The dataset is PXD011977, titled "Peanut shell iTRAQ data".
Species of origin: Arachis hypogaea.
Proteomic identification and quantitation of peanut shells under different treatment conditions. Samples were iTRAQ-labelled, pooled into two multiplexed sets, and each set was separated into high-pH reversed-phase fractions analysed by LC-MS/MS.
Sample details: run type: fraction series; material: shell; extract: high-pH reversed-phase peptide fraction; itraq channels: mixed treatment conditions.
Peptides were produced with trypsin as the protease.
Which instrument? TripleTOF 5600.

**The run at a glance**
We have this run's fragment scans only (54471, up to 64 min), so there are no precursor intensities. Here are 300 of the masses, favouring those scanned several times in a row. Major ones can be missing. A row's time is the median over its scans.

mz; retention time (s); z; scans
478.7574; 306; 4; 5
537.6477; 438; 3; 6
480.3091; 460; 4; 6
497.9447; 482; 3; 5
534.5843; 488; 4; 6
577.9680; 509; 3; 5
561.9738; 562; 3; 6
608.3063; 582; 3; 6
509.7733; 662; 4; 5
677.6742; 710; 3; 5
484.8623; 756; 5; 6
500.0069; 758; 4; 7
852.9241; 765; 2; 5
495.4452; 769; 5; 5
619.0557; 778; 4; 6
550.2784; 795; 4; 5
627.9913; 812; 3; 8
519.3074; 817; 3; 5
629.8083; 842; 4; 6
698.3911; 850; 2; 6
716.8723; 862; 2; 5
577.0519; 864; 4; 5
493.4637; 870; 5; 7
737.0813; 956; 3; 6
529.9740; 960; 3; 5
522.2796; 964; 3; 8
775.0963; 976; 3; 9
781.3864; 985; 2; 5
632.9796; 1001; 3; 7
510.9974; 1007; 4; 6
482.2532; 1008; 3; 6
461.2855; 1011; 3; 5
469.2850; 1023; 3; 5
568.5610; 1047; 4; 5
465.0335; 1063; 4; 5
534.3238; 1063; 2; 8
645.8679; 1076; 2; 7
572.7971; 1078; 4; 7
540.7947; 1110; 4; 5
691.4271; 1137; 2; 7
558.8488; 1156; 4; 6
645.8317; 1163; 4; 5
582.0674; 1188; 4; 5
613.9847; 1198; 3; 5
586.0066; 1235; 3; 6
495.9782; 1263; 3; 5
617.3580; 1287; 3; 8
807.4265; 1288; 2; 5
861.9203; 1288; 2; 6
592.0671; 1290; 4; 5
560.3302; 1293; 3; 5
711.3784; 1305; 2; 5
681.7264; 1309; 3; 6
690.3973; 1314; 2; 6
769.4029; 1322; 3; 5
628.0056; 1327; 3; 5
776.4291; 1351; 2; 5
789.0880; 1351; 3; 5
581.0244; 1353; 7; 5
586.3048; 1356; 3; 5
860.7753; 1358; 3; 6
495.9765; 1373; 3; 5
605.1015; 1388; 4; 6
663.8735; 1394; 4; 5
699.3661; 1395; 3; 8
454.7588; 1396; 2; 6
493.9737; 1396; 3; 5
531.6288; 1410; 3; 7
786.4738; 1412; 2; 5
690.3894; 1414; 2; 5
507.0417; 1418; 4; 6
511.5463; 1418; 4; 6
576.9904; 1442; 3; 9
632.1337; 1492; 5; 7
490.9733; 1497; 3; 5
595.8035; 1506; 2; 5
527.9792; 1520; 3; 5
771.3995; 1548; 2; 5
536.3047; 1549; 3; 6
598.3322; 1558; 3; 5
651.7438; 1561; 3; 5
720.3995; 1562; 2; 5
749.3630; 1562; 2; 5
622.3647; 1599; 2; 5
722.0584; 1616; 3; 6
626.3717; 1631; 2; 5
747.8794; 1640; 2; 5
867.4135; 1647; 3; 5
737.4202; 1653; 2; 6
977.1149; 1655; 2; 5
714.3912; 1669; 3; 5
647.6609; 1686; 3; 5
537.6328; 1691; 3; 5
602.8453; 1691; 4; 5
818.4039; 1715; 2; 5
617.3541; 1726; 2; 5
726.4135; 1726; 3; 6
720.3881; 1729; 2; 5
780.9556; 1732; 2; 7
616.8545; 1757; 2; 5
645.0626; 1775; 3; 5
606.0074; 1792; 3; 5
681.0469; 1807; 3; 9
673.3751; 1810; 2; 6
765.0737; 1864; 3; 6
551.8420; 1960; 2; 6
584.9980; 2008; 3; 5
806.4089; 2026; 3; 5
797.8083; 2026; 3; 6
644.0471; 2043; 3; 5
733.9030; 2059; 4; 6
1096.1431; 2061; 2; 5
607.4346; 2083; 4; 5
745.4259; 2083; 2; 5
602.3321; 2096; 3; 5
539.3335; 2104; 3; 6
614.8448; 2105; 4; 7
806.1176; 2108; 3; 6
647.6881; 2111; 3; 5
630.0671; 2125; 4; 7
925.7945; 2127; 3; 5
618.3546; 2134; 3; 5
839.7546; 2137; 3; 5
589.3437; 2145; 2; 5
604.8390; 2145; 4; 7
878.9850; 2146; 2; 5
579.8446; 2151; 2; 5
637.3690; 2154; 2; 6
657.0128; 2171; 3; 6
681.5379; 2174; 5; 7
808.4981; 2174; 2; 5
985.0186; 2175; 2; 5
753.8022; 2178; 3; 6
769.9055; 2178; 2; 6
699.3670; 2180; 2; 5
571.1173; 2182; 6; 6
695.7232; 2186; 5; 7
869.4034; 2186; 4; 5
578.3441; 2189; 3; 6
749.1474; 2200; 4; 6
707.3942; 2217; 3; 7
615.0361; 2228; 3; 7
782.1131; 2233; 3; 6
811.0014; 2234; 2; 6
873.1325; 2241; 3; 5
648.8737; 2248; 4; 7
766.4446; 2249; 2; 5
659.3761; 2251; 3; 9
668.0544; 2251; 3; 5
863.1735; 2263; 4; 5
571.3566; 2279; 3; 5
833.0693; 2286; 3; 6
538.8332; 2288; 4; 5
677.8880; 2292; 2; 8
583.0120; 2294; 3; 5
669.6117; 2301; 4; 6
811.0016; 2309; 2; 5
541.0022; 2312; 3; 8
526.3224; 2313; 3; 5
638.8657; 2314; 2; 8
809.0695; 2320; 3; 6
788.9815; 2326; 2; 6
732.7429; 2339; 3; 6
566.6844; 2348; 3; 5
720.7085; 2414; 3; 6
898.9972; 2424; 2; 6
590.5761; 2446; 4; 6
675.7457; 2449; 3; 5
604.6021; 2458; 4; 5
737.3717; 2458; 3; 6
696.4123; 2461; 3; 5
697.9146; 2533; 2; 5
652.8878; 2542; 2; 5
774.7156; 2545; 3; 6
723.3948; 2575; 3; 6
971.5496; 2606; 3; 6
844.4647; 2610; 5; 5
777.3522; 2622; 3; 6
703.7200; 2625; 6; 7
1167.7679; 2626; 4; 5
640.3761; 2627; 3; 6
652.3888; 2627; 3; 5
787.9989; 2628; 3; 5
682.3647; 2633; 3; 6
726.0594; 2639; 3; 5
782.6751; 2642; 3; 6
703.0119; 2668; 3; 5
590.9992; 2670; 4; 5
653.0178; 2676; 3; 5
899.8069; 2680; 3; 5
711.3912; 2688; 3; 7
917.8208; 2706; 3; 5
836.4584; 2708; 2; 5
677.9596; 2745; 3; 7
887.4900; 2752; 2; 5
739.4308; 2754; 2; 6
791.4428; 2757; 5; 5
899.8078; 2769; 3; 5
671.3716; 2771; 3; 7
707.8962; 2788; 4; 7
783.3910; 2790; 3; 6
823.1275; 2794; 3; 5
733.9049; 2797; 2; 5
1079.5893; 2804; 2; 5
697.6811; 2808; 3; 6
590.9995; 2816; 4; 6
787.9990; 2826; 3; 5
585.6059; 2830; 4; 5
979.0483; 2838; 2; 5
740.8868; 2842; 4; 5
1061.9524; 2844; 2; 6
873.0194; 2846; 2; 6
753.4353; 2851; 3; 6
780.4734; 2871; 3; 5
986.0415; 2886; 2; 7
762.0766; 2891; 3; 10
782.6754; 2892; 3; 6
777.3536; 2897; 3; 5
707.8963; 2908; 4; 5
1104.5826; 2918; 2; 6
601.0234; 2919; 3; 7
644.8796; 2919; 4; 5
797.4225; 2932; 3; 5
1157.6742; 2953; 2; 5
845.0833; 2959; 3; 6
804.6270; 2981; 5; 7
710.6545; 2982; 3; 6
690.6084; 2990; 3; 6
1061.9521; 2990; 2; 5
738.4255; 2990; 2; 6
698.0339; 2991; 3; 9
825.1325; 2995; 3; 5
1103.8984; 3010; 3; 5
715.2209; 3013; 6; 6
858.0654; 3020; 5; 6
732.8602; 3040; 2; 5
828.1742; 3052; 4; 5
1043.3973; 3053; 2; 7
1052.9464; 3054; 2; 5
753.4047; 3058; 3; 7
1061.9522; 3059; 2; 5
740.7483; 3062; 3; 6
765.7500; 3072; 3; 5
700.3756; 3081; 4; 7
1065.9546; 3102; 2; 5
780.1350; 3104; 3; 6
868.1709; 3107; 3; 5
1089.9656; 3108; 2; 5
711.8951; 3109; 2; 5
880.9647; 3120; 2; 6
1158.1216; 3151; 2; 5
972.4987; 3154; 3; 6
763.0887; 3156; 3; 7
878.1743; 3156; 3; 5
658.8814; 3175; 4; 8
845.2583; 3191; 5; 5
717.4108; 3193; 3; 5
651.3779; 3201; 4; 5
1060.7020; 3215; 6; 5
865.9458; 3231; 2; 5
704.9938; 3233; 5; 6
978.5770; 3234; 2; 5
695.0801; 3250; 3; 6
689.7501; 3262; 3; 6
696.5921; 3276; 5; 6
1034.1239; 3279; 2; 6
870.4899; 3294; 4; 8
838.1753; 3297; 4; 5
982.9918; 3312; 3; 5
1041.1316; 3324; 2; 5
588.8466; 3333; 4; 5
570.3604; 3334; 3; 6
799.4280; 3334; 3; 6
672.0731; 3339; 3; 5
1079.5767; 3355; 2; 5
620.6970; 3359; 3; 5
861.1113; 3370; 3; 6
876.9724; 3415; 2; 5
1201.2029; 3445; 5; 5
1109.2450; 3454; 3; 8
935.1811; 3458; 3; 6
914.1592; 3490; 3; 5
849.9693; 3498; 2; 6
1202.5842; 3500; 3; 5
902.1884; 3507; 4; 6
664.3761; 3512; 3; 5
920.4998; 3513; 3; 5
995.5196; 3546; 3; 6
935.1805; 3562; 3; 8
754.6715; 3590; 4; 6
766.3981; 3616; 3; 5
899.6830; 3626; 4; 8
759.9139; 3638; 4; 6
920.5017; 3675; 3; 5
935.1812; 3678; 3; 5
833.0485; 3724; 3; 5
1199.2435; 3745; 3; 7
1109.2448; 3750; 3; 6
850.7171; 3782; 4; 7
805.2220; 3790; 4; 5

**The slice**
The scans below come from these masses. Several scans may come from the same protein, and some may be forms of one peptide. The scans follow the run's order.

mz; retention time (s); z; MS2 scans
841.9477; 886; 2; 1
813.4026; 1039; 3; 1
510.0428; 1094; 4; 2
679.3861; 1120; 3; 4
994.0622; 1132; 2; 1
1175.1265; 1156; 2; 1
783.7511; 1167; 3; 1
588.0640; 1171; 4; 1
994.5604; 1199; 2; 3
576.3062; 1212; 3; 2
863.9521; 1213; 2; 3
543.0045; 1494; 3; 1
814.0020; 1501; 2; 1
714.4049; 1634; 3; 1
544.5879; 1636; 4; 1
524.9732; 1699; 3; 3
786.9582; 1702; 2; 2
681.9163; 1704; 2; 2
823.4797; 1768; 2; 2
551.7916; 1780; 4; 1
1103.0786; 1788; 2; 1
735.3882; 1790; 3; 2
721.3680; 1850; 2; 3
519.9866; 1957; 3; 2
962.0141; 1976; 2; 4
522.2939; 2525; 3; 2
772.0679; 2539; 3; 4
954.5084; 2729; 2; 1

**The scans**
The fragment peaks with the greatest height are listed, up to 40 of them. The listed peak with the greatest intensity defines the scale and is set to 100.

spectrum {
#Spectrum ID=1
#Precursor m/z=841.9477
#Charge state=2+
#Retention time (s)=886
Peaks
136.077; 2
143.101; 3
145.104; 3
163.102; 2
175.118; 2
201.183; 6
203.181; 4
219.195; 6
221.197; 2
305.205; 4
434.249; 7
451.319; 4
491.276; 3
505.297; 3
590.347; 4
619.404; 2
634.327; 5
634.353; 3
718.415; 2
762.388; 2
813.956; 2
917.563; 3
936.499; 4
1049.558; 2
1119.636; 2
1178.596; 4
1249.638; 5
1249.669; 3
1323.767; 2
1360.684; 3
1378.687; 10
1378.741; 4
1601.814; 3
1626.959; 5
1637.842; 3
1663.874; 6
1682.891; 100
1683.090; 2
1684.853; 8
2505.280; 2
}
Likeliest peptide: [iTRAQ8plex]-EAEISSSIATGASR (high, 90%)
From: DNA helicase (Ahy_A06g026736, A0A445CLH4)
Labelled peaks: y1 175.118 | b1 434.249 | b2 505.297 | b3 634.327 | y11 1049.558 | y12 1178.596 | y13 1249.638

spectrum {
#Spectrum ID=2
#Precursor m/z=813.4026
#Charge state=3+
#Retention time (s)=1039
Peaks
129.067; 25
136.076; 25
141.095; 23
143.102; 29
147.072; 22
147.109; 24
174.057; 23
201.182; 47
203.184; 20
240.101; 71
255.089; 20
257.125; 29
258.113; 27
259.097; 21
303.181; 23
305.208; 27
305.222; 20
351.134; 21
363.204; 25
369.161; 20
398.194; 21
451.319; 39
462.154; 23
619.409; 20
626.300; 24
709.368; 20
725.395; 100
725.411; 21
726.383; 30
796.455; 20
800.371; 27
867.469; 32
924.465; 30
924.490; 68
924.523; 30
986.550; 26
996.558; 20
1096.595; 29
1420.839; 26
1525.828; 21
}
Likeliest peptide: [Acetyl]-MEQQQLQQSGAATAGAAPPVEGAR (high, 90%)
From: Zinc finger CCCH domain-containing protein (Ahy_Scaffold1g106674, A0A444WR77)
Labelled peaks: b1 174.057 | y3 303.181 | y7^2 363.204 | y7 725.395 | b6 800.371 | y9 867.469 | y10 924.490 | y12 1096.595

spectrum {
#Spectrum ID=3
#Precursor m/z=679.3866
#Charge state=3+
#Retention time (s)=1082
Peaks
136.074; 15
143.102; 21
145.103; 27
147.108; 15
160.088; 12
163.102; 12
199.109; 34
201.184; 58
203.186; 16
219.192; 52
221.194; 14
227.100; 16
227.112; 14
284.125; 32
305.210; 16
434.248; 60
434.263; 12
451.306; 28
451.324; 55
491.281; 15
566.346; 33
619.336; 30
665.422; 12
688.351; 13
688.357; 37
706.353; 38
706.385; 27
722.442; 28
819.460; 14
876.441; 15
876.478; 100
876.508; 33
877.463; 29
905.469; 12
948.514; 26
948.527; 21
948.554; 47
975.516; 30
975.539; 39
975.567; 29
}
Likeliest peptide: [iTRAQ8plex]-EGQSIGVIPEGVDK[iTRAQ8plex] (high, 90%) or [iTRAQ8plex]-EGQSIGVIPDGIDK[iTRAQ8plex] (very low, 5%)
From: Ferredoxin--NADP reductase, chloroplastic (Ahy_A01g003976, A0A445EUV7)
Labelled peaks under the best match: int PEG 284.125 | b1 434.248 | y1 451.324 | b2 491.281 | y2 566.346 | b3 619.336 | y3 665.422 | b4-H2O 688.357 | b4 706.353 | y4 722.442 | b5 819.460 | b6 876.478 | y6 948.527 | b7 975.539

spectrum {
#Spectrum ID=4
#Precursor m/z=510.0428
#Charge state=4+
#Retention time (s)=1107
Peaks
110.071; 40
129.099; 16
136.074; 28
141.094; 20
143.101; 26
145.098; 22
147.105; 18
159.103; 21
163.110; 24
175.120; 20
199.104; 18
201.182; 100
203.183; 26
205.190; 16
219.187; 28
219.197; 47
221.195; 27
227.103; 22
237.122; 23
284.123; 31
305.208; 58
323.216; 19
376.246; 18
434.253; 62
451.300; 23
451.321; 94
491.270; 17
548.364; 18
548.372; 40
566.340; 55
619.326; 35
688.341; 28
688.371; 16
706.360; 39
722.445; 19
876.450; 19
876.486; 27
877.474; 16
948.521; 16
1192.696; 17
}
Likeliest peptide: [iTRAQ8plex]-EGQSIGVIPDGIDK[iTRAQ8plex] selected as M+1 (low, 55%) or [iTRAQ8plex]-EGQSIGVIPEGVDK[iTRAQ8plex] selected as M+1 (very low, 35%)
Labelled peaks under the best match: tag ion 305.208 | b1 434.253 | y1 451.321 | b2 491.270 | y2 566.340 | b3 619.326 | b4-H2O 688.341 | b4 706.360 | b6 876.486 | y6 948.521

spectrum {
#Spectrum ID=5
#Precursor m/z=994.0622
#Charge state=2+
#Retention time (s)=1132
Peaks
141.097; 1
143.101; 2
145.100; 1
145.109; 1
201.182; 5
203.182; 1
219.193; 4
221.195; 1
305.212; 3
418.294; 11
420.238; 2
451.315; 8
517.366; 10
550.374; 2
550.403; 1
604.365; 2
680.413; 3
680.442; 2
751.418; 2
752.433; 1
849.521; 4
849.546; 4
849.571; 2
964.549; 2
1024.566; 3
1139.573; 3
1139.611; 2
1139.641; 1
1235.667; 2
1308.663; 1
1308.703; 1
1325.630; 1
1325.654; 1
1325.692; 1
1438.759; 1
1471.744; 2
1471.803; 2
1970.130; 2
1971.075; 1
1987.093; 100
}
Likeliest peptide: [iTRAQ8plex]-LVYTNENGEIVK[iTRAQ8plex] (low, 50%) or [iTRAQ8plex]-LVYTNENGELVK[iTRAQ8plex] (low, 50%)
From: Ferredoxin--NADP reductase, chloroplastic (Ahy_A01g003976, A0A445EUV7)
Labelled peaks under the best match: tag ion 305.212 | b1 418.294 | y1 451.315 | b2 517.366 | b3 680.442 | y5 849.546 | b6 1024.566

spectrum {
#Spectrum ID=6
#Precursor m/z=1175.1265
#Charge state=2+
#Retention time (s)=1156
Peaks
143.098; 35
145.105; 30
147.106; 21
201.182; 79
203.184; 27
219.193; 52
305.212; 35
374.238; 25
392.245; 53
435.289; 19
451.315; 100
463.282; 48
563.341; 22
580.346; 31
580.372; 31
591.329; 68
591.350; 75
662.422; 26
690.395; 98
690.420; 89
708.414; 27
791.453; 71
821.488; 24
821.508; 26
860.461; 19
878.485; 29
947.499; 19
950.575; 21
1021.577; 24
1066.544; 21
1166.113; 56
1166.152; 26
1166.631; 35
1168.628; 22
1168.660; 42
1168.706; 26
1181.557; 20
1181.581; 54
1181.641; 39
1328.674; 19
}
Likeliest peptide: [iTRAQ8plex]-SAQVTSSTDFAELQEK[iTRAQ8plex] (very high, 99%)
From: ATP citrate synthase (Ahy_A05g025243, A0A445D8E6)
Labelled peaks: tag ion 305.212 | b1 392.245 | a2 435.289 | y1 451.315 | b2 463.282 | a3 563.341 | y2 580.372 | b3 591.350 | b4 690.420 | y3 708.414 | b5 791.453 | y4 821.508 | b6-H2O 860.461 | b6 878.485 | b7-H2O 947.499 | y6 1021.577 | prec-H2O^2 1166.113 | prec-NH3^2 1166.631 | y7 1168.660 | b9 1181.581 | b10 1328.674

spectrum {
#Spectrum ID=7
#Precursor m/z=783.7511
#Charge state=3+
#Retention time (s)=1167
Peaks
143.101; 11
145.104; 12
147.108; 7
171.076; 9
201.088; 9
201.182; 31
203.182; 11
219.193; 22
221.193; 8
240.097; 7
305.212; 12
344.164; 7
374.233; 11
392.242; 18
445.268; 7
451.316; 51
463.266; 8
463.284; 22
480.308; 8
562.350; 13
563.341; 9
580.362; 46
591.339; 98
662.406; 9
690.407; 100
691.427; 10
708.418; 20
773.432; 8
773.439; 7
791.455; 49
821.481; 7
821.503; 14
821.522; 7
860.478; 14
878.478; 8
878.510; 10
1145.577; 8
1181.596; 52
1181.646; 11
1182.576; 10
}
Same neutral mass as scan 6, at another charge and at about the same time. Shared peaks include that scan's b4, b5, b6, b9, y1, y2, y3 and y4.
Likeliest peptide: [iTRAQ8plex]-SAQVTSSTDFAELQEK[iTRAQ8plex] (very high, 99%)
From: ATP citrate synthase (Ahy_A05g025243, A0A445D8E6)
Labelled peaks: int AE 201.088 | tag ion 305.212 | b1 392.242 | b2-H2O 445.268 | y1 451.316 | b2 463.284 | y2-H2O 562.350 | a3 563.341 | y2 580.362 | b3 591.339 | b4 690.407 | y3 708.418 | b5-H2O 773.439 | b5 791.455 | y4 821.503 | b6-H2O 860.478 | b6 878.478 | b9 1181.596

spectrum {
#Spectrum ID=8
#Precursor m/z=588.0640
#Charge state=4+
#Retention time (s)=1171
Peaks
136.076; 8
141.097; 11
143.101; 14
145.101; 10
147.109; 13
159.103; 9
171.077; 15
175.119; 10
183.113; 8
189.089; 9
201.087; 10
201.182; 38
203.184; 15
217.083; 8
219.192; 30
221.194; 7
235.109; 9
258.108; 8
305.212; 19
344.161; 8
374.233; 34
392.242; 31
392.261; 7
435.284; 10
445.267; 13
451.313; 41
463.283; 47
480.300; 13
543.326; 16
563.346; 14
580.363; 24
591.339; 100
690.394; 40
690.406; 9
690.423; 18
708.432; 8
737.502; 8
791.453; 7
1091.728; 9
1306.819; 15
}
Same neutral mass as scan 7, in a different charge state and at about the same time. Shared peaks include that scan's b1, b2, b3, b4, b5, y1, y2 and y3.
Likeliest peptide: [iTRAQ8plex]-SAQVTSSTDFAELQEK[iTRAQ8plex] (very high, 99%)
From: ATP citrate synthase (Ahy_A05g025243, A0A445D8E6)
Labelled peaks: int AE 201.087 | int TD 217.083 | int QE 258.108 | tag ion 305.212 | b1 392.242 | a2 435.284 | b2-H2O 445.267 | y1 451.313 | b2 463.283 | a3 563.346 | y2 580.363 | b3 591.339 | b4 690.406 | y3 708.432 | b5 791.453

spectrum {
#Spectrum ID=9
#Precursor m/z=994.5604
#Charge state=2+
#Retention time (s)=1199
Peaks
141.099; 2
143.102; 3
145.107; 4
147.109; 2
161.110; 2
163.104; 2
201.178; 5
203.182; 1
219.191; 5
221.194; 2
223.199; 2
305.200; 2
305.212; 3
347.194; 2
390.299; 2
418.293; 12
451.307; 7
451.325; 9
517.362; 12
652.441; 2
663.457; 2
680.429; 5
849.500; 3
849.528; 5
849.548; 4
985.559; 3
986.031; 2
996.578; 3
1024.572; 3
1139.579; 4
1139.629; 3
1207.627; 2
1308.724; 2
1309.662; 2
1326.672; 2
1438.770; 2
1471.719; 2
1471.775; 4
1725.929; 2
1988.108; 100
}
Likeliest peptide: [iTRAQ8plex]-LVYTNEN[Deamidated]GEIVK[iTRAQ8plex] (high, 95%)
From: Ferredoxin--NADP reductase, chloroplastic (Ahy_A01g003976, A0A445EUV7)
Labelled peaks: tag ion 305.212 | a1 390.299 | b1 418.293 | y1 451.325 | b2 517.362 | a3 652.441 | y3 663.457 | b3 680.429 | y5 849.528 | prec-H2O^2 985.559 | prec-NH3^2 986.031 | b6 1024.572 | b7 1139.579 | y8 1207.627 | y10 1471.775 | prec 1988.108

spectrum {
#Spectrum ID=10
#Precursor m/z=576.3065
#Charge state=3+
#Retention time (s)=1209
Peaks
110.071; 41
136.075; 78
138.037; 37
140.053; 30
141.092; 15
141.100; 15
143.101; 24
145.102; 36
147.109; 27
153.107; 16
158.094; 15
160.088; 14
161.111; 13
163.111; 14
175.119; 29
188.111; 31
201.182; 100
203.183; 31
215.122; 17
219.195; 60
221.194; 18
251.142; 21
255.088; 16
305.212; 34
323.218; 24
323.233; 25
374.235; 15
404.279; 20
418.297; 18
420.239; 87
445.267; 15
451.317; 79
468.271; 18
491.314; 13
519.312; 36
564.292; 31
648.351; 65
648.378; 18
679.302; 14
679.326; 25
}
Likeliest peptide: [iTRAQ8plex]-DVEISTVDGFQGR (very high, 99%)
From: DNA helicase (Ahy_A06g026736, A0A445CLH4)
Labelled peaks: y1-NH3 158.094 | y1 175.119 | tag ion 305.212 | b1 420.239 | a2 491.314 | b2 519.312 | y5 564.292 | b3 648.351 | y6 679.326

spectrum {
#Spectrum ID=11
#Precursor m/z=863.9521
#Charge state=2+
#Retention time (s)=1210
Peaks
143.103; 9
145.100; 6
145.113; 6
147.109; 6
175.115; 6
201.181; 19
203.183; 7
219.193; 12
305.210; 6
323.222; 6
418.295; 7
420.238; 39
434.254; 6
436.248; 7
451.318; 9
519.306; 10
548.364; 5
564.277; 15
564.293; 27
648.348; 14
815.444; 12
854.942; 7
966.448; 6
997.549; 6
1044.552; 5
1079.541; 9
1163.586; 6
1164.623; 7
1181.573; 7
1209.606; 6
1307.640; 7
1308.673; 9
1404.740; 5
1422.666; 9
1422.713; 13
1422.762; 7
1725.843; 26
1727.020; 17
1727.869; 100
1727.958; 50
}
The same neutral mass as scan 10, at another charge and at about the same time. Recurring here: that scan's b1, b2, b3, y1 and y5.
Likeliest peptide: [iTRAQ8plex]-DVEISTVDGFQGR (very high, 99%)
From: DNA helicase (Ahy_A06g026736, A0A445CLH4)
Labelled peaks: y1 175.115 | tag ion 305.210 | b1 420.238 | b2 519.306 | y5 564.293 | b3 648.348 | prec-H2O^2 854.942 | y9 966.448 | y10 1079.541 | b8 1163.586 | y12 1307.640

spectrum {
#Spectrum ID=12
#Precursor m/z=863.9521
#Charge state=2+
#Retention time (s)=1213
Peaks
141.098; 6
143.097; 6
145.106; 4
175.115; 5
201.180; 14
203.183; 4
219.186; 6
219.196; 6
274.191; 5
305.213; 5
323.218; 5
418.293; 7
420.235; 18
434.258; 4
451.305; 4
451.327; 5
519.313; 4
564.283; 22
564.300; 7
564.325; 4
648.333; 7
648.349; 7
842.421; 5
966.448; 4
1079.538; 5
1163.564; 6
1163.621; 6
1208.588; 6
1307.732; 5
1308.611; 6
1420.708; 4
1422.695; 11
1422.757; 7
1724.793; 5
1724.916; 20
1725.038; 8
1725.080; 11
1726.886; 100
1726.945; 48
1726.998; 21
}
Same precursor as scan 11 and at about the same time. The peaks in common include that scan's b1, b2, b3, y1, y5, y9 and y10.
Likeliest peptide: [iTRAQ8plex]-DVEISTVDGFQGR (high, 90%)
From: DNA helicase (Ahy_A06g026736, A0A445CLH4)
Labelled peaks: y1 175.115 | tag ion 305.213 | b1 420.235 | b2 519.313 | y5 564.283 | b3 648.349 | y9 966.448 | y10 1079.538 | b8 1163.621 | y11 1208.588 | prec 1726.886

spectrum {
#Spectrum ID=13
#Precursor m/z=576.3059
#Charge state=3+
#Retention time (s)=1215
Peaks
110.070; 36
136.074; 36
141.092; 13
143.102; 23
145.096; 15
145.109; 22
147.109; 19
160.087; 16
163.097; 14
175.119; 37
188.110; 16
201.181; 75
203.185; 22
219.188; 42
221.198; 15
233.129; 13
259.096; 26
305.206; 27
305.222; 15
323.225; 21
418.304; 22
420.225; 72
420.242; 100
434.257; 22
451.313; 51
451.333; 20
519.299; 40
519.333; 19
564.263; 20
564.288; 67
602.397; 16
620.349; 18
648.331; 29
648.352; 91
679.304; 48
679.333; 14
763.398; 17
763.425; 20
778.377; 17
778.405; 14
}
The same precursor as scan 10 and at about the same time. Shared peaks include that scan's b1, b2, b3, y1 and y5.
Likeliest peptide: [iTRAQ8plex]-DVEISTVDGFQGR (very high, 99%)
From: DNA helicase (Ahy_A06g026736, A0A445CLH4)
Labelled peaks: y1 175.119 | b1 420.242 | b2 519.299 | y5 564.288 | a3 620.349 | b3 648.352 | y6 679.304 | y7 778.377

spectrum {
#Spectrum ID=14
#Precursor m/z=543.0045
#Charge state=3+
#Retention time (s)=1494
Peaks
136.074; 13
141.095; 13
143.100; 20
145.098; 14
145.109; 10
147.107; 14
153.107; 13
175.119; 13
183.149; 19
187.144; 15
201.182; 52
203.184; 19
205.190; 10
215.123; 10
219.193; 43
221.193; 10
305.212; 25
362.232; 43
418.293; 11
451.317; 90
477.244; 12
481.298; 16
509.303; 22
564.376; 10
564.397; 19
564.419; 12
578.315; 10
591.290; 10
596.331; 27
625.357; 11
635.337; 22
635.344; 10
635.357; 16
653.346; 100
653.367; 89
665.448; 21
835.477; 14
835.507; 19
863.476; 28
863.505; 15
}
Likeliest peptide: [iTRAQ8plex]-GFSGPIVTLK[iTRAQ8plex] (very high, 99%)
From: 4-hydroxy-4-methyl-2-oxoglutarate aldolase (Ahy_A10g050953, A0A445BAZ4)
Labelled peaks: tag ion 305.212 | b1 362.232 | y1 451.317 | b2 509.303 | y2 564.397 | b3-H2O 578.315 | b3 596.331 | a4 625.357 | b4-H2O 635.344 | b4 653.346 | y3 665.448 | b6 863.505

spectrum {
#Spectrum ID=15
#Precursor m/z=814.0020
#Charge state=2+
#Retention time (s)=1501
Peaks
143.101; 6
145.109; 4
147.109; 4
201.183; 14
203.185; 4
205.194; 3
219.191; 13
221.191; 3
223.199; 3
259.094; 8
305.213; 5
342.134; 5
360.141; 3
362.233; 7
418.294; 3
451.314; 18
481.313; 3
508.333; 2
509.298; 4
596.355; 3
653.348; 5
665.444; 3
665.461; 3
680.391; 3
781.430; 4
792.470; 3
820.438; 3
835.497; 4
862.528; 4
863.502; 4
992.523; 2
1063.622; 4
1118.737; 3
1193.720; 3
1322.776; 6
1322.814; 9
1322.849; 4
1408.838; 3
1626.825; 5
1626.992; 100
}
The same neutral mass as scan 14, at another charge and at about the same time. Recurring here: scan 14's b1, b2, b4, y1 and y3.
Likeliest peptide: [iTRAQ8plex]-GFSGPIVTLK[iTRAQ8plex] (very high, 99%)
From: 4-hydroxy-4-methyl-2-oxoglutarate aldolase (Ahy_A10g050953, A0A445BAZ4)
Labelled peaks: b1 362.233 | y1 451.314 | a2 481.313 | b2 509.298 | b4 653.348 | y3 665.444 | prec 1626.992

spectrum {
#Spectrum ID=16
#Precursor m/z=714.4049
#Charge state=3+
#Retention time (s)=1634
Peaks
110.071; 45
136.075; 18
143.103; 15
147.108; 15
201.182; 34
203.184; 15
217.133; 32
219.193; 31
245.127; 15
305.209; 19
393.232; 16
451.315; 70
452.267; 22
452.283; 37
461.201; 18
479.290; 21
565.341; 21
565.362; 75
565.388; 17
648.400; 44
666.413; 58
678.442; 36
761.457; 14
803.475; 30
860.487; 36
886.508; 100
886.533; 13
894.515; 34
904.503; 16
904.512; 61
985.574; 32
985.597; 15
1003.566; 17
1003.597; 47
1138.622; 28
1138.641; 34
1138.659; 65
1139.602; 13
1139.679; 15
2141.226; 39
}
Likeliest peptide: [iTRAQ8plex]-FITHTVPFSEINK[iTRAQ8plex] (high, 90%)
From: Alcohol dehydrogenase 1 (Ahy_A07g033904, A0A445CAE3)
Labelled peaks: immonium H 110.071 | int PF-CO 217.133 | int PF 245.127 | tag ion 305.209 | b4-H2O^2 393.232 | y1 451.315 | b1 452.283 | int PFSE 461.201 | b2 565.362 | b3-H2O 648.400 | b3 666.413 | y3 678.442 | b4 803.475 | b5-H2O 886.508 | y5 894.515 | b5 904.512 | b6-H2O 985.574 | b6 1003.597 | y7 1138.641 | prec 2141.226

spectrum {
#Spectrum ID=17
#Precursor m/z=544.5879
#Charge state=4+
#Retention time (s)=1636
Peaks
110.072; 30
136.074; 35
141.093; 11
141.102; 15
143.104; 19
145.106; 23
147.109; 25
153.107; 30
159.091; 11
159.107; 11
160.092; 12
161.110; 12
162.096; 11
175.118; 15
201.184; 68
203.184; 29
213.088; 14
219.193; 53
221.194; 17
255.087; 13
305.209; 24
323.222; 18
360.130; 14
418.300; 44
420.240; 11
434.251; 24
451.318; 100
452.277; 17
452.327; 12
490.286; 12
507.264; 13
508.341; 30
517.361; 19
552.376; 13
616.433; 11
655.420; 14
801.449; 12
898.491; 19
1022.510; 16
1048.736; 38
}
Likeliest peptide: [iTRAQ8plex]-LVVK[iTRAQ8plex]PDM[Oxidation]LFGK[iTRAQ8plex] (very high, 99%)
From: ATP citrate synthase (Ahy_A05g025243, A0A445D8E6)
Labelled peaks: b1 418.300 | y1 451.318 | y6-NH3^2 507.264 | y2 508.341 | b2 517.361 | b3 616.433 | y3 655.420 | y5-NH3 898.491 | b4 1048.736

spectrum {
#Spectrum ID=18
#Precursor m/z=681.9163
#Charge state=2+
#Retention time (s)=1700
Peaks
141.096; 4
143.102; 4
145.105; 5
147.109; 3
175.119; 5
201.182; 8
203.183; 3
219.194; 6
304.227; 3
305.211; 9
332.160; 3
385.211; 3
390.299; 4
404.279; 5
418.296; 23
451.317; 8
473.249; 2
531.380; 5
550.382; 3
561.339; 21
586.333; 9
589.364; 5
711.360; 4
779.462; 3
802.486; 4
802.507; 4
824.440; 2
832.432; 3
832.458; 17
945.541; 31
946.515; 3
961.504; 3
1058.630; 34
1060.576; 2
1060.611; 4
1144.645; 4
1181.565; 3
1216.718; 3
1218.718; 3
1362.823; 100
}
Likeliest peptide: [iTRAQ8plex]-IIGVDLVSSR (high, 90%)
From: Alcohol dehydrogenase 1 (Ahy_A07g033904, A0A445CAE3)
Labelled peaks: y1 175.119 | y3-NH3 332.160 | int IGVD 385.211 | a1 390.299 | b1 418.296 | b2 531.380 | y5 561.339 | b5 802.507 | y8 832.458 | y9 945.541 | prec 1362.823

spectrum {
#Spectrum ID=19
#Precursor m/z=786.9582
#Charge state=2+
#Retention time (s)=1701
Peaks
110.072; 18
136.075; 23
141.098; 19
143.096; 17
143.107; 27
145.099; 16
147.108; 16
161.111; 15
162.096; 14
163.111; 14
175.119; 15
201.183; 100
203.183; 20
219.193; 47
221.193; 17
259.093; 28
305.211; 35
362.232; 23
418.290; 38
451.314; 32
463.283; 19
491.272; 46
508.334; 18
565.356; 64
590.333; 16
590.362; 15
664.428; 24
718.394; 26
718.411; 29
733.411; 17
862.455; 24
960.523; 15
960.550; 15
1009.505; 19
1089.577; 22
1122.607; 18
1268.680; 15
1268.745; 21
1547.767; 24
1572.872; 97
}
Likeliest peptide: [iTRAQ8plex]-GEIEEFLK[iTRAQ8plex] (very high, 99%)
From: ATP citrate synthase (Ahy_A05g025243, A0A445D8E6)
Labelled peaks: tag ion 305.211 | b1 362.232 | y1 451.314 | a2 463.283 | b2 491.272 | b4 733.411 | b5 862.455 | b6 1009.505 | b7 1122.607

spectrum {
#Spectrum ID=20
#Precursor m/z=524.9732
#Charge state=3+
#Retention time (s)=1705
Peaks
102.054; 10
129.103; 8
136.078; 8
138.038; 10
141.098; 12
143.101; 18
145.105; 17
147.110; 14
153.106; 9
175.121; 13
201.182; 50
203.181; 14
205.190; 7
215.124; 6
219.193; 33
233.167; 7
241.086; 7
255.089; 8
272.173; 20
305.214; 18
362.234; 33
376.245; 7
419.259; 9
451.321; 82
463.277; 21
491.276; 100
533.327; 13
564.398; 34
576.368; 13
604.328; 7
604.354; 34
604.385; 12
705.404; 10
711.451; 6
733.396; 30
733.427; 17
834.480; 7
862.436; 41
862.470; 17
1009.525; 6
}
Same neutral mass as scan 19, at another charge and at about the same time. The peaks in common include that scan's b1, b2, b4, b5, b6 and y1.
Likeliest peptide: [iTRAQ8plex]-GEIEEFLK[iTRAQ8plex] (very high, 99%)
From: ATP citrate synthase (Ahy_A05g025243, A0A445D8E6)
Labelled peaks: immonium E 102.054 | tag ion 305.214 | b1 362.234 | y1 451.321 | a2 463.277 | b2 491.276 | y2 564.398 | a3 576.368 | b3 604.354 | a4 705.404 | b4 733.396 | b5 862.436 | b6 1009.525

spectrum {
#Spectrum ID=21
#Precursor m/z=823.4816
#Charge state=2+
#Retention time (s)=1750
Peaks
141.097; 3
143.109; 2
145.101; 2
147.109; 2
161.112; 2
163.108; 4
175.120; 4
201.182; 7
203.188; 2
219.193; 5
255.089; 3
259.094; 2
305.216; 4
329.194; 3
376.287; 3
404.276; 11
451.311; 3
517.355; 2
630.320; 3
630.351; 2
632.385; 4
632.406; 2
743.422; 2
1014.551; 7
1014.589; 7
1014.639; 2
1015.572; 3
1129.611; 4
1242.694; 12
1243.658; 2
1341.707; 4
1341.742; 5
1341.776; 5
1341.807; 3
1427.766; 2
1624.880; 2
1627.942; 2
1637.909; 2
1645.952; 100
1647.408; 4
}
Likeliest peptide: [iTRAQ8plex]-VLN[Deamidated]GTLLGGQNVR (very high, 99%)
From: RRM domain-containing protein (Ahy_A01g000809, A0A445ELG4)
Labelled peaks: y1 175.120 | a1 376.287 | b1 404.276 | b2 517.355 | y6 630.320 | b3 632.385 | y7 743.422 | y10 1014.551 | y11 1129.611 | y12 1242.694

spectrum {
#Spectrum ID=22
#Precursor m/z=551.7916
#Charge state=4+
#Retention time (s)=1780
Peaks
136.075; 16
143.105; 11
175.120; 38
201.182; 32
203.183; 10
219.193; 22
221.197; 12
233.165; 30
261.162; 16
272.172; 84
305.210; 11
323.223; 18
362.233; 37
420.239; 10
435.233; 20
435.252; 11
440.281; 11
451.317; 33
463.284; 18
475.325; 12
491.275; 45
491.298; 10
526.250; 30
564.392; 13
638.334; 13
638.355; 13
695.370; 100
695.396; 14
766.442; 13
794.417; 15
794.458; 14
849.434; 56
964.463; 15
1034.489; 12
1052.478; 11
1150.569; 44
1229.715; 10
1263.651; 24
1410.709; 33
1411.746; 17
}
Likeliest peptide: [iTRAQ8plex]-GEFGVFLVSN[Deamidated]GSNRPYR (very high, 98%)
From: NADH dehydrogenase [ubiquinone] iron-sulfur protein 2 (nad7, A0A8F2YV05)
Labelled peaks: immonium Y 136.075 | y1 175.120 | int FL-CO 233.165 | int FL 261.162 | b1 362.233 | y3 435.233 | a2 463.284 | b2 491.275 | y9^2 526.250 | b3 638.355 | b4 695.370 | y7 849.434 | y8 964.463 | y10 1150.569 | y11 1263.651 | y12 1410.709

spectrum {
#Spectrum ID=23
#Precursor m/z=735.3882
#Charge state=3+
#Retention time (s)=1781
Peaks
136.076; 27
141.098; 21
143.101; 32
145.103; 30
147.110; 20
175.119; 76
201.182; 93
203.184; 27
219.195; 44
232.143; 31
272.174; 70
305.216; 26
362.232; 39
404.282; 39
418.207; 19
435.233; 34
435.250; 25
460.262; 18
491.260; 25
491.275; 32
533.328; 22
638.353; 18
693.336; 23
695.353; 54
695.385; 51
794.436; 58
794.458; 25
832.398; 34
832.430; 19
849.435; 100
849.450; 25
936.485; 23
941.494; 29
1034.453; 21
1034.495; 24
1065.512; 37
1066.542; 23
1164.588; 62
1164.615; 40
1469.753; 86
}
The same neutral mass as scan 22, at another charge and at about the same time. Recurring here: that scan's b1, b2, b3, b4, y1, y3 and y7.
Likeliest peptide: [iTRAQ8plex]-GEFGVFLVSN[Deamidated]GSNRPYR (very high, 98%)
From: NADH dehydrogenase [ubiquinone] iron-sulfur protein 2 (nad7, A0A8F2YV05)
Labelled peaks: immonium Y 136.076 | y1 175.119 | b1 362.232 | y3-NH3 418.207 | y3 435.233 | b2 491.275 | b3 638.353 | b4 695.353 | b5 794.436 | y7-NH3 832.398 | y7 849.435 | b6 941.494 | y9-NH3 1034.453

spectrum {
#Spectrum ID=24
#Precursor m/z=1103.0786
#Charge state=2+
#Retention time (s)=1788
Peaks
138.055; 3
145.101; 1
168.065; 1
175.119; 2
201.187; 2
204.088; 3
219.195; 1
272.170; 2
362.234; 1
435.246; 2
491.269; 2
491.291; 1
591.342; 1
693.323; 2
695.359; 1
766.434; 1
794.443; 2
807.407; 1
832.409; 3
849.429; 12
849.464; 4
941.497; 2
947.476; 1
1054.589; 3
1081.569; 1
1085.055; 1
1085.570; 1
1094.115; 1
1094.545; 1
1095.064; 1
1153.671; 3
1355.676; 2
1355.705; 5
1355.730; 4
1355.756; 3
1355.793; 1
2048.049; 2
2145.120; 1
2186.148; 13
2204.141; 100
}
Likeliest peptide: [iTRAQ8plex]-GEFGVFLVSN[Deamidated]GSNRPYR selected as M+1 (high, 90%)
From: NADH dehydrogenase [ubiquinone] iron-sulfur protein 2 (nad7, A0A8F2YV05)
Labelled peaks: y1 175.119 | b1 362.234 | b2 491.269 | y4 591.342 | b4 695.359 | a5 766.434 | b5 794.443 | y7-NH3 832.409 | y7 849.429 | b6 941.497 | b7 1054.589 | b8 1153.671 | b10 1355.705 | prec 2204.141

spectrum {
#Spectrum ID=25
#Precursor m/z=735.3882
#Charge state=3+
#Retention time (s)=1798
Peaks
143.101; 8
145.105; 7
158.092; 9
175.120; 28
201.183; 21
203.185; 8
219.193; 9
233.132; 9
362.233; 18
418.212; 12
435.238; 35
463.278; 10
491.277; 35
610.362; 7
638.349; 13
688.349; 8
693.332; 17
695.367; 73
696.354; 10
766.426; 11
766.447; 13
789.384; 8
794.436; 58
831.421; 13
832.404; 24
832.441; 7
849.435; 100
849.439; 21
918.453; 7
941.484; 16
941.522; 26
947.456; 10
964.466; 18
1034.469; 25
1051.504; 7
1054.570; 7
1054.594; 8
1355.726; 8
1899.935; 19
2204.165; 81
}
Same precursor as scan 23 and at about the same time. The peaks in common include scan 23's b1, b2, b3, b4, b5, y1, y3 and y7.
Likeliest peptide: [iTRAQ8plex]-GEFGVFLVSN[Deamidated]GSNRPYR (very high, 99%)
From: NADH dehydrogenase [ubiquinone] iron-sulfur protein 2 (nad7, A0A8F2YV05)
Labelled peaks: y1-NH3 158.092 | y1 175.120 | b1 362.233 | y3-NH3 418.212 | y3 435.238 | a2 463.278 | b2 491.277 | a3 610.362 | b3 638.349 | y5-NH3 688.349 | b4 695.367 | a5 766.447 | b5 794.436 | y7-H2O 831.421 | y7-NH3 832.404 | y7 849.435 | y8 964.466 | y9-NH3 1034.469 | y9 1051.504 | b7 1054.594 | b10 1355.726

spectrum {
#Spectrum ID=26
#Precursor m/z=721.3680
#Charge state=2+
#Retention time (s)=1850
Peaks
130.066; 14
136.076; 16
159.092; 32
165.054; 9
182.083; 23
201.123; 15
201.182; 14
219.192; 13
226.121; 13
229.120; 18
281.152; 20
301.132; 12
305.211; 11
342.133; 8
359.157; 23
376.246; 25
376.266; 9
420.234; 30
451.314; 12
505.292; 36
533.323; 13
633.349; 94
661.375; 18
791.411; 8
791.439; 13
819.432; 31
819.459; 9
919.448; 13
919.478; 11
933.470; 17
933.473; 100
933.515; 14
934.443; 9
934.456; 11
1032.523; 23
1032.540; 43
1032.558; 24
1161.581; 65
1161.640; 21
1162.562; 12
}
Likeliest peptide: [iTRAQ8plex]-AEQWNVEVY (very high, 99%)
From: Ferredoxin--NADP reductase, chloroplastic (Ahy_A01g003976, A0A445EUV7)
Labelled peaks: immonium Y 136.076 | immonium W 159.092 | y1 182.083 | int VE-CO 201.123 | int VE 229.120 | y2 281.152 | int WN 301.132 | tag ion 305.211 | b1 376.246 | b2 505.292 | b3 633.349 | a4 791.439 | b4 819.432 | b5 933.473 | b6 1032.540 | b7 1161.581

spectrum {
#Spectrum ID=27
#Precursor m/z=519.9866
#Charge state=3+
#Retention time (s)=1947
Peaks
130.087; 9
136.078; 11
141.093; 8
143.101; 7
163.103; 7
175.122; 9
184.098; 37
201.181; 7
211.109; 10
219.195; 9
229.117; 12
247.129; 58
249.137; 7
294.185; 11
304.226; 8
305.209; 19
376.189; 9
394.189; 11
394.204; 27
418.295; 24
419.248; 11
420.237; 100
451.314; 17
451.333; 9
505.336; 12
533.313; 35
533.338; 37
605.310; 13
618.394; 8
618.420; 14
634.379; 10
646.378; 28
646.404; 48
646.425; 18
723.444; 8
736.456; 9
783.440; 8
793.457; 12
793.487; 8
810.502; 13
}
Likeliest peptide: [iTRAQ8plex]-IFASVGLDK[iTRAQ8plex] (low, 50%) or [iTRAQ8plex]-TVLFGREK[iTRAQ8plex] (very low, 5%)
From: Uncharacterized protein (Ahy_B07g087796, A0A444YCZ7), if the peptide is right
Labelled peaks under the best match: b1 418.295 | y1 451.314 | b3-H2O 618.394 | b4 723.444 | y4 736.456

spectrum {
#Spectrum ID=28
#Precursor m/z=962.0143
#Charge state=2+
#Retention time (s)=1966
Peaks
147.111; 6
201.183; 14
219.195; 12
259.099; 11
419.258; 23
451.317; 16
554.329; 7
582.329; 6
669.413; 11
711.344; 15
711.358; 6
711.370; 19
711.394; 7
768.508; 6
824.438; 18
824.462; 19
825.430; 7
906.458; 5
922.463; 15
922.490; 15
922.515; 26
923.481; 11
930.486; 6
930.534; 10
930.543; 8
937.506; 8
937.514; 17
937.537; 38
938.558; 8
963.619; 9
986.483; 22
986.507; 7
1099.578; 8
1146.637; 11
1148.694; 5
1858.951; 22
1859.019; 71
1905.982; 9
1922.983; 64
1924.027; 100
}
Likeliest peptide: [iTRAQ8plex]-NYEIIPPM[Oxidation]NWGIR (high, 90%)
From: Band 7 domain-containing protein (Ahy_B10g103993, A0A444X4I1)
Labelled peaks: b1 419.258 | a2 554.329 | b2 582.329 | b3 711.358 | b4 824.438 | y8-CH4SO 922.490 | b5 937.537 | y8 986.483 | y9 1099.578

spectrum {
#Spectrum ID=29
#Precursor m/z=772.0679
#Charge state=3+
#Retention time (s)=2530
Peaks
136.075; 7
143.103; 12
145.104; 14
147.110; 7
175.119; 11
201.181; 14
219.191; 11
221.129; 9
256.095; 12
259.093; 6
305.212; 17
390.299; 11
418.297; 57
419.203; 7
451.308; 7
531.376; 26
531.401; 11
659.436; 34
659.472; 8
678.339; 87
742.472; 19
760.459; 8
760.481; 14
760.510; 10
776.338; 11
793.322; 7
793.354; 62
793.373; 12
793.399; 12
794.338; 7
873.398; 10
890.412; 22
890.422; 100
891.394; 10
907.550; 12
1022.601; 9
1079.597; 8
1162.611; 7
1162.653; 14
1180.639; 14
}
Likeliest peptide: [iTRAQ8plex]-ILQTFN[Deamidated]GTIMPN[Deamidated]GGQNFR (high, 95%)
From: RRM domain-containing protein (Ahy_A01g000809, A0A445ELG4)
Labelled peaks: y1 175.119 | tag ion 305.212 | a1 390.299 | b1 418.297 | y3-NH3 419.203 | b2 531.376 | b3 659.436 | y6 678.339 | b4-H2O 742.472 | b4 760.481 | y7-NH3 776.338 | y7 793.354 | y8-NH3 873.398 | y8 890.412 | b5 907.550 | b6 1022.601 | b7 1079.597 | b8-H2O 1162.653 | b8 1180.639

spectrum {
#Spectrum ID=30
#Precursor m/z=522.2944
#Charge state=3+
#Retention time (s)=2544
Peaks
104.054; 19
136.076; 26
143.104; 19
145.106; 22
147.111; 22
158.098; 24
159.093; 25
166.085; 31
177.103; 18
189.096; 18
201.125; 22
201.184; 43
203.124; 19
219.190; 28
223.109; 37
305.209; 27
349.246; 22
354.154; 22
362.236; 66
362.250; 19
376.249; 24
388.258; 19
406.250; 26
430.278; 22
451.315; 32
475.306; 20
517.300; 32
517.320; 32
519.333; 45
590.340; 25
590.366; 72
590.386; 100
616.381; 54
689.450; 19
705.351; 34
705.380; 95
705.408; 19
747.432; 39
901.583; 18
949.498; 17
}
Likeliest peptide: [iTRAQ8plex]-GIDDIMVSLAAR (very high, 99%)
From: Ferredoxin--NADP reductase, chloroplastic (Ahy_A01g003976, A0A445EUV7)
Labelled peaks: immonium M 104.054 | b1 362.236 | y4 430.278 | y5 517.300 | b3 590.340 | y6 616.381 | b4 705.380 | y7 747.432 | b6 949.498

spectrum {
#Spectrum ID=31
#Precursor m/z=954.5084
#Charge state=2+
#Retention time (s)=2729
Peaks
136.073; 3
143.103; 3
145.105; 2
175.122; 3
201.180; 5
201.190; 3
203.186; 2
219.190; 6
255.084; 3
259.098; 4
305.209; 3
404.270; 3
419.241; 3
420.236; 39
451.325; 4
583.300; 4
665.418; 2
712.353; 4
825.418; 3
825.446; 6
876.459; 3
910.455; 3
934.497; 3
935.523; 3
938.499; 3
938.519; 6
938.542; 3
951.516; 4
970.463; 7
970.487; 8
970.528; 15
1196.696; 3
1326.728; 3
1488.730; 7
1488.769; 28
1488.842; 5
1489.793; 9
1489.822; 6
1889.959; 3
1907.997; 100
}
Likeliest peptide: [iTRAQ8plex]-N[Deamidated]YEIIPPMNWGIR (very high, 99%)
From: Band 7 domain-containing protein (Ahy_B10g103993, A0A444X4I1)
Labelled peaks: immonium Y 136.073 | y1 175.122 | b1 420.236 | b2 583.300 | b3 712.353 | b4 825.418 | b5 938.519 | y8 970.487 | y12 1488.769 | prec 1907.997

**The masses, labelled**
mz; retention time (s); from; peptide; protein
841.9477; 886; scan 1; [iTRAQ8plex]-EAEISSSIATGASR; DNA helicase (A0A445CLH4)
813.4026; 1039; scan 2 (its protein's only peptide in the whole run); [Acetyl]-MEQQQLQQSGAATAGAAPPVEGAR; Zinc finger CCCH domain-containing protein (A0A444WR77) (rests on one peptide)
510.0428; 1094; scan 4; [iTRAQ8plex]-EGQSIGVIPDGIDK[iTRAQ8plex] selected as M+1 (uncertain); -
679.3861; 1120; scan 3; [iTRAQ8plex]-EGQSIGVIPEGVDK[iTRAQ8plex]; Ferredoxin--NADP reductase, chloroplastic (A0A445EUV7)
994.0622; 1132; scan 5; [iTRAQ8plex]-LVYTNENGEIVK[iTRAQ8plex] (I or L uncertain); Ferredoxin--NADP reductase, chloroplastic (A0A445EUV7)
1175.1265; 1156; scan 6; [iTRAQ8plex]-SAQVTSSTDFAELQEK[iTRAQ8plex]; ATP citrate synthase (A0A445D8E6)
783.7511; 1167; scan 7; [iTRAQ8plex]-SAQVTSSTDFAELQEK[iTRAQ8plex]; ATP citrate synthase (A0A445D8E6)
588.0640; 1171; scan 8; [iTRAQ8plex]-SAQVTSSTDFAELQEK[iTRAQ8plex]; ATP citrate synthase (A0A445D8E6)
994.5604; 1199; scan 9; [iTRAQ8plex]-LVYTNEN[Deamidated]GEIVK[iTRAQ8plex]; Ferredoxin--NADP reductase, chloroplastic (A0A445EUV7)
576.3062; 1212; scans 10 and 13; [iTRAQ8plex]-DVEISTVDGFQGR; DNA helicase (A0A445CLH4)
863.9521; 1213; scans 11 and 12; [iTRAQ8plex]-DVEISTVDGFQGR; DNA helicase (A0A445CLH4)
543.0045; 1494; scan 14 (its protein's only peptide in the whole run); [iTRAQ8plex]-GFSGPIVTLK[iTRAQ8plex]; 4-hydroxy-4-methyl-2-oxoglutarate aldolase (A0A445BAZ4) (rests on one peptide)
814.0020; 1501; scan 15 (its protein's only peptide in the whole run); [iTRAQ8plex]-GFSGPIVTLK[iTRAQ8plex]; 4-hydroxy-4-methyl-2-oxoglutarate aldolase (A0A445BAZ4) (rests on one peptide)
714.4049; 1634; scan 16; [iTRAQ8plex]-FITHTVPFSEINK[iTRAQ8plex]; Alcohol dehydrogenase 1 (A0A445CAE3)
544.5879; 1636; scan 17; [iTRAQ8plex]-LVVK[iTRAQ8plex]PDM[Oxidation]LFGK[iTRAQ8plex]; ATP citrate synthase (A0A445D8E6)
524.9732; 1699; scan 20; [iTRAQ8plex]-GEIEEFLK[iTRAQ8plex]; ATP citrate synthase (A0A445D8E6)
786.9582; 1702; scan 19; [iTRAQ8plex]-GEIEEFLK[iTRAQ8plex]; ATP citrate synthase (A0A445D8E6)
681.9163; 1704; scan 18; [iTRAQ8plex]-IIGVDLVSSR; Alcohol dehydrogenase 1 (A0A445CAE3)
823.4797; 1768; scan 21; [iTRAQ8plex]-VLN[Deamidated]GTLLGGQNVR; RRM domain-containing protein (A0A445ELG4)
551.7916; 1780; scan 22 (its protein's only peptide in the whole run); [iTRAQ8plex]-GEFGVFLVSN[Deamidated]GSNRPYR; nad7 (rests on one peptide)
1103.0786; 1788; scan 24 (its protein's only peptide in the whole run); [iTRAQ8plex]-GEFGVFLVSN[Deamidated]GSNRPYR selected as M+1; nad7 (rests on one peptide)
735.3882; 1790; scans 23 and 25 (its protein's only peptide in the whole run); [iTRAQ8plex]-GEFGVFLVSN[Deamidated]GSNRPYR; nad7 (rests on one peptide)
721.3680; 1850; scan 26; [iTRAQ8plex]-AEQWNVEVY; Ferredoxin--NADP reductase, chloroplastic (A0A445EUV7)
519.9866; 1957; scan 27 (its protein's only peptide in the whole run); [iTRAQ8plex]-IFASVGLDK[iTRAQ8plex] (uncertain); Uncharacterized protein (A0A444YCZ7), if the peptide is right (rests on one peptide)
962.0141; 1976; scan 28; [iTRAQ8plex]-NYEIIPPM[Oxidation]NWGIR; Band 7 domain-containing protein (A0A444X4I1)
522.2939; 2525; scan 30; [iTRAQ8plex]-GIDDIMVSLAAR; Ferredoxin--NADP reductase, chloroplastic (A0A445EUV7)
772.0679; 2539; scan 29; [iTRAQ8plex]-ILQTFN[Deamidated]GTIMPN[Deamidated]GGQNFR; RRM domain-containing protein (A0A445ELG4)
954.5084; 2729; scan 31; [iTRAQ8plex]-N[Deamidated]YEIIPPMNWGIR; Band 7 domain-containing protein (A0A444X4I1)

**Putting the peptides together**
- Scans 1, 10, 11, 12 and 13: 2 peptides of DNA helicase (Ahy_A06g026736, A0A445CLH4). These scans cover residues 31-44 and 560-572 of its 834 residues.
- Scans 3, 5, 9, 26 and 30: 4 peptides of Ferredoxin--NADP reductase, chloroplastic (Ahy_A01g003976, A0A445EUV7). These scans cover residues 121-134, 167-178, 329-340 and 355-363 of its 363 residues.
- Scans 6, 7, 8, 17, 19 and 20: 3 peptides of ATP citrate synthase (Ahy_A05g025243, A0A445D8E6). These scans cover residues 40-55, 64-74 and 185-192 of its 432 residues.
- Scans 16 and 18: 2 peptides of Alcohol dehydrogenase 1 (Ahy_A07g033904, A0A445CAE3). These scans cover residues 223-232 and 355-367 of its 386 residues.
- Scans 21 and 29: 2 peptides of RRM domain-containing protein (Ahy_A01g000809, A0A445ELG4). These scans cover residues 124-141 and 360-372 of its 440 residues.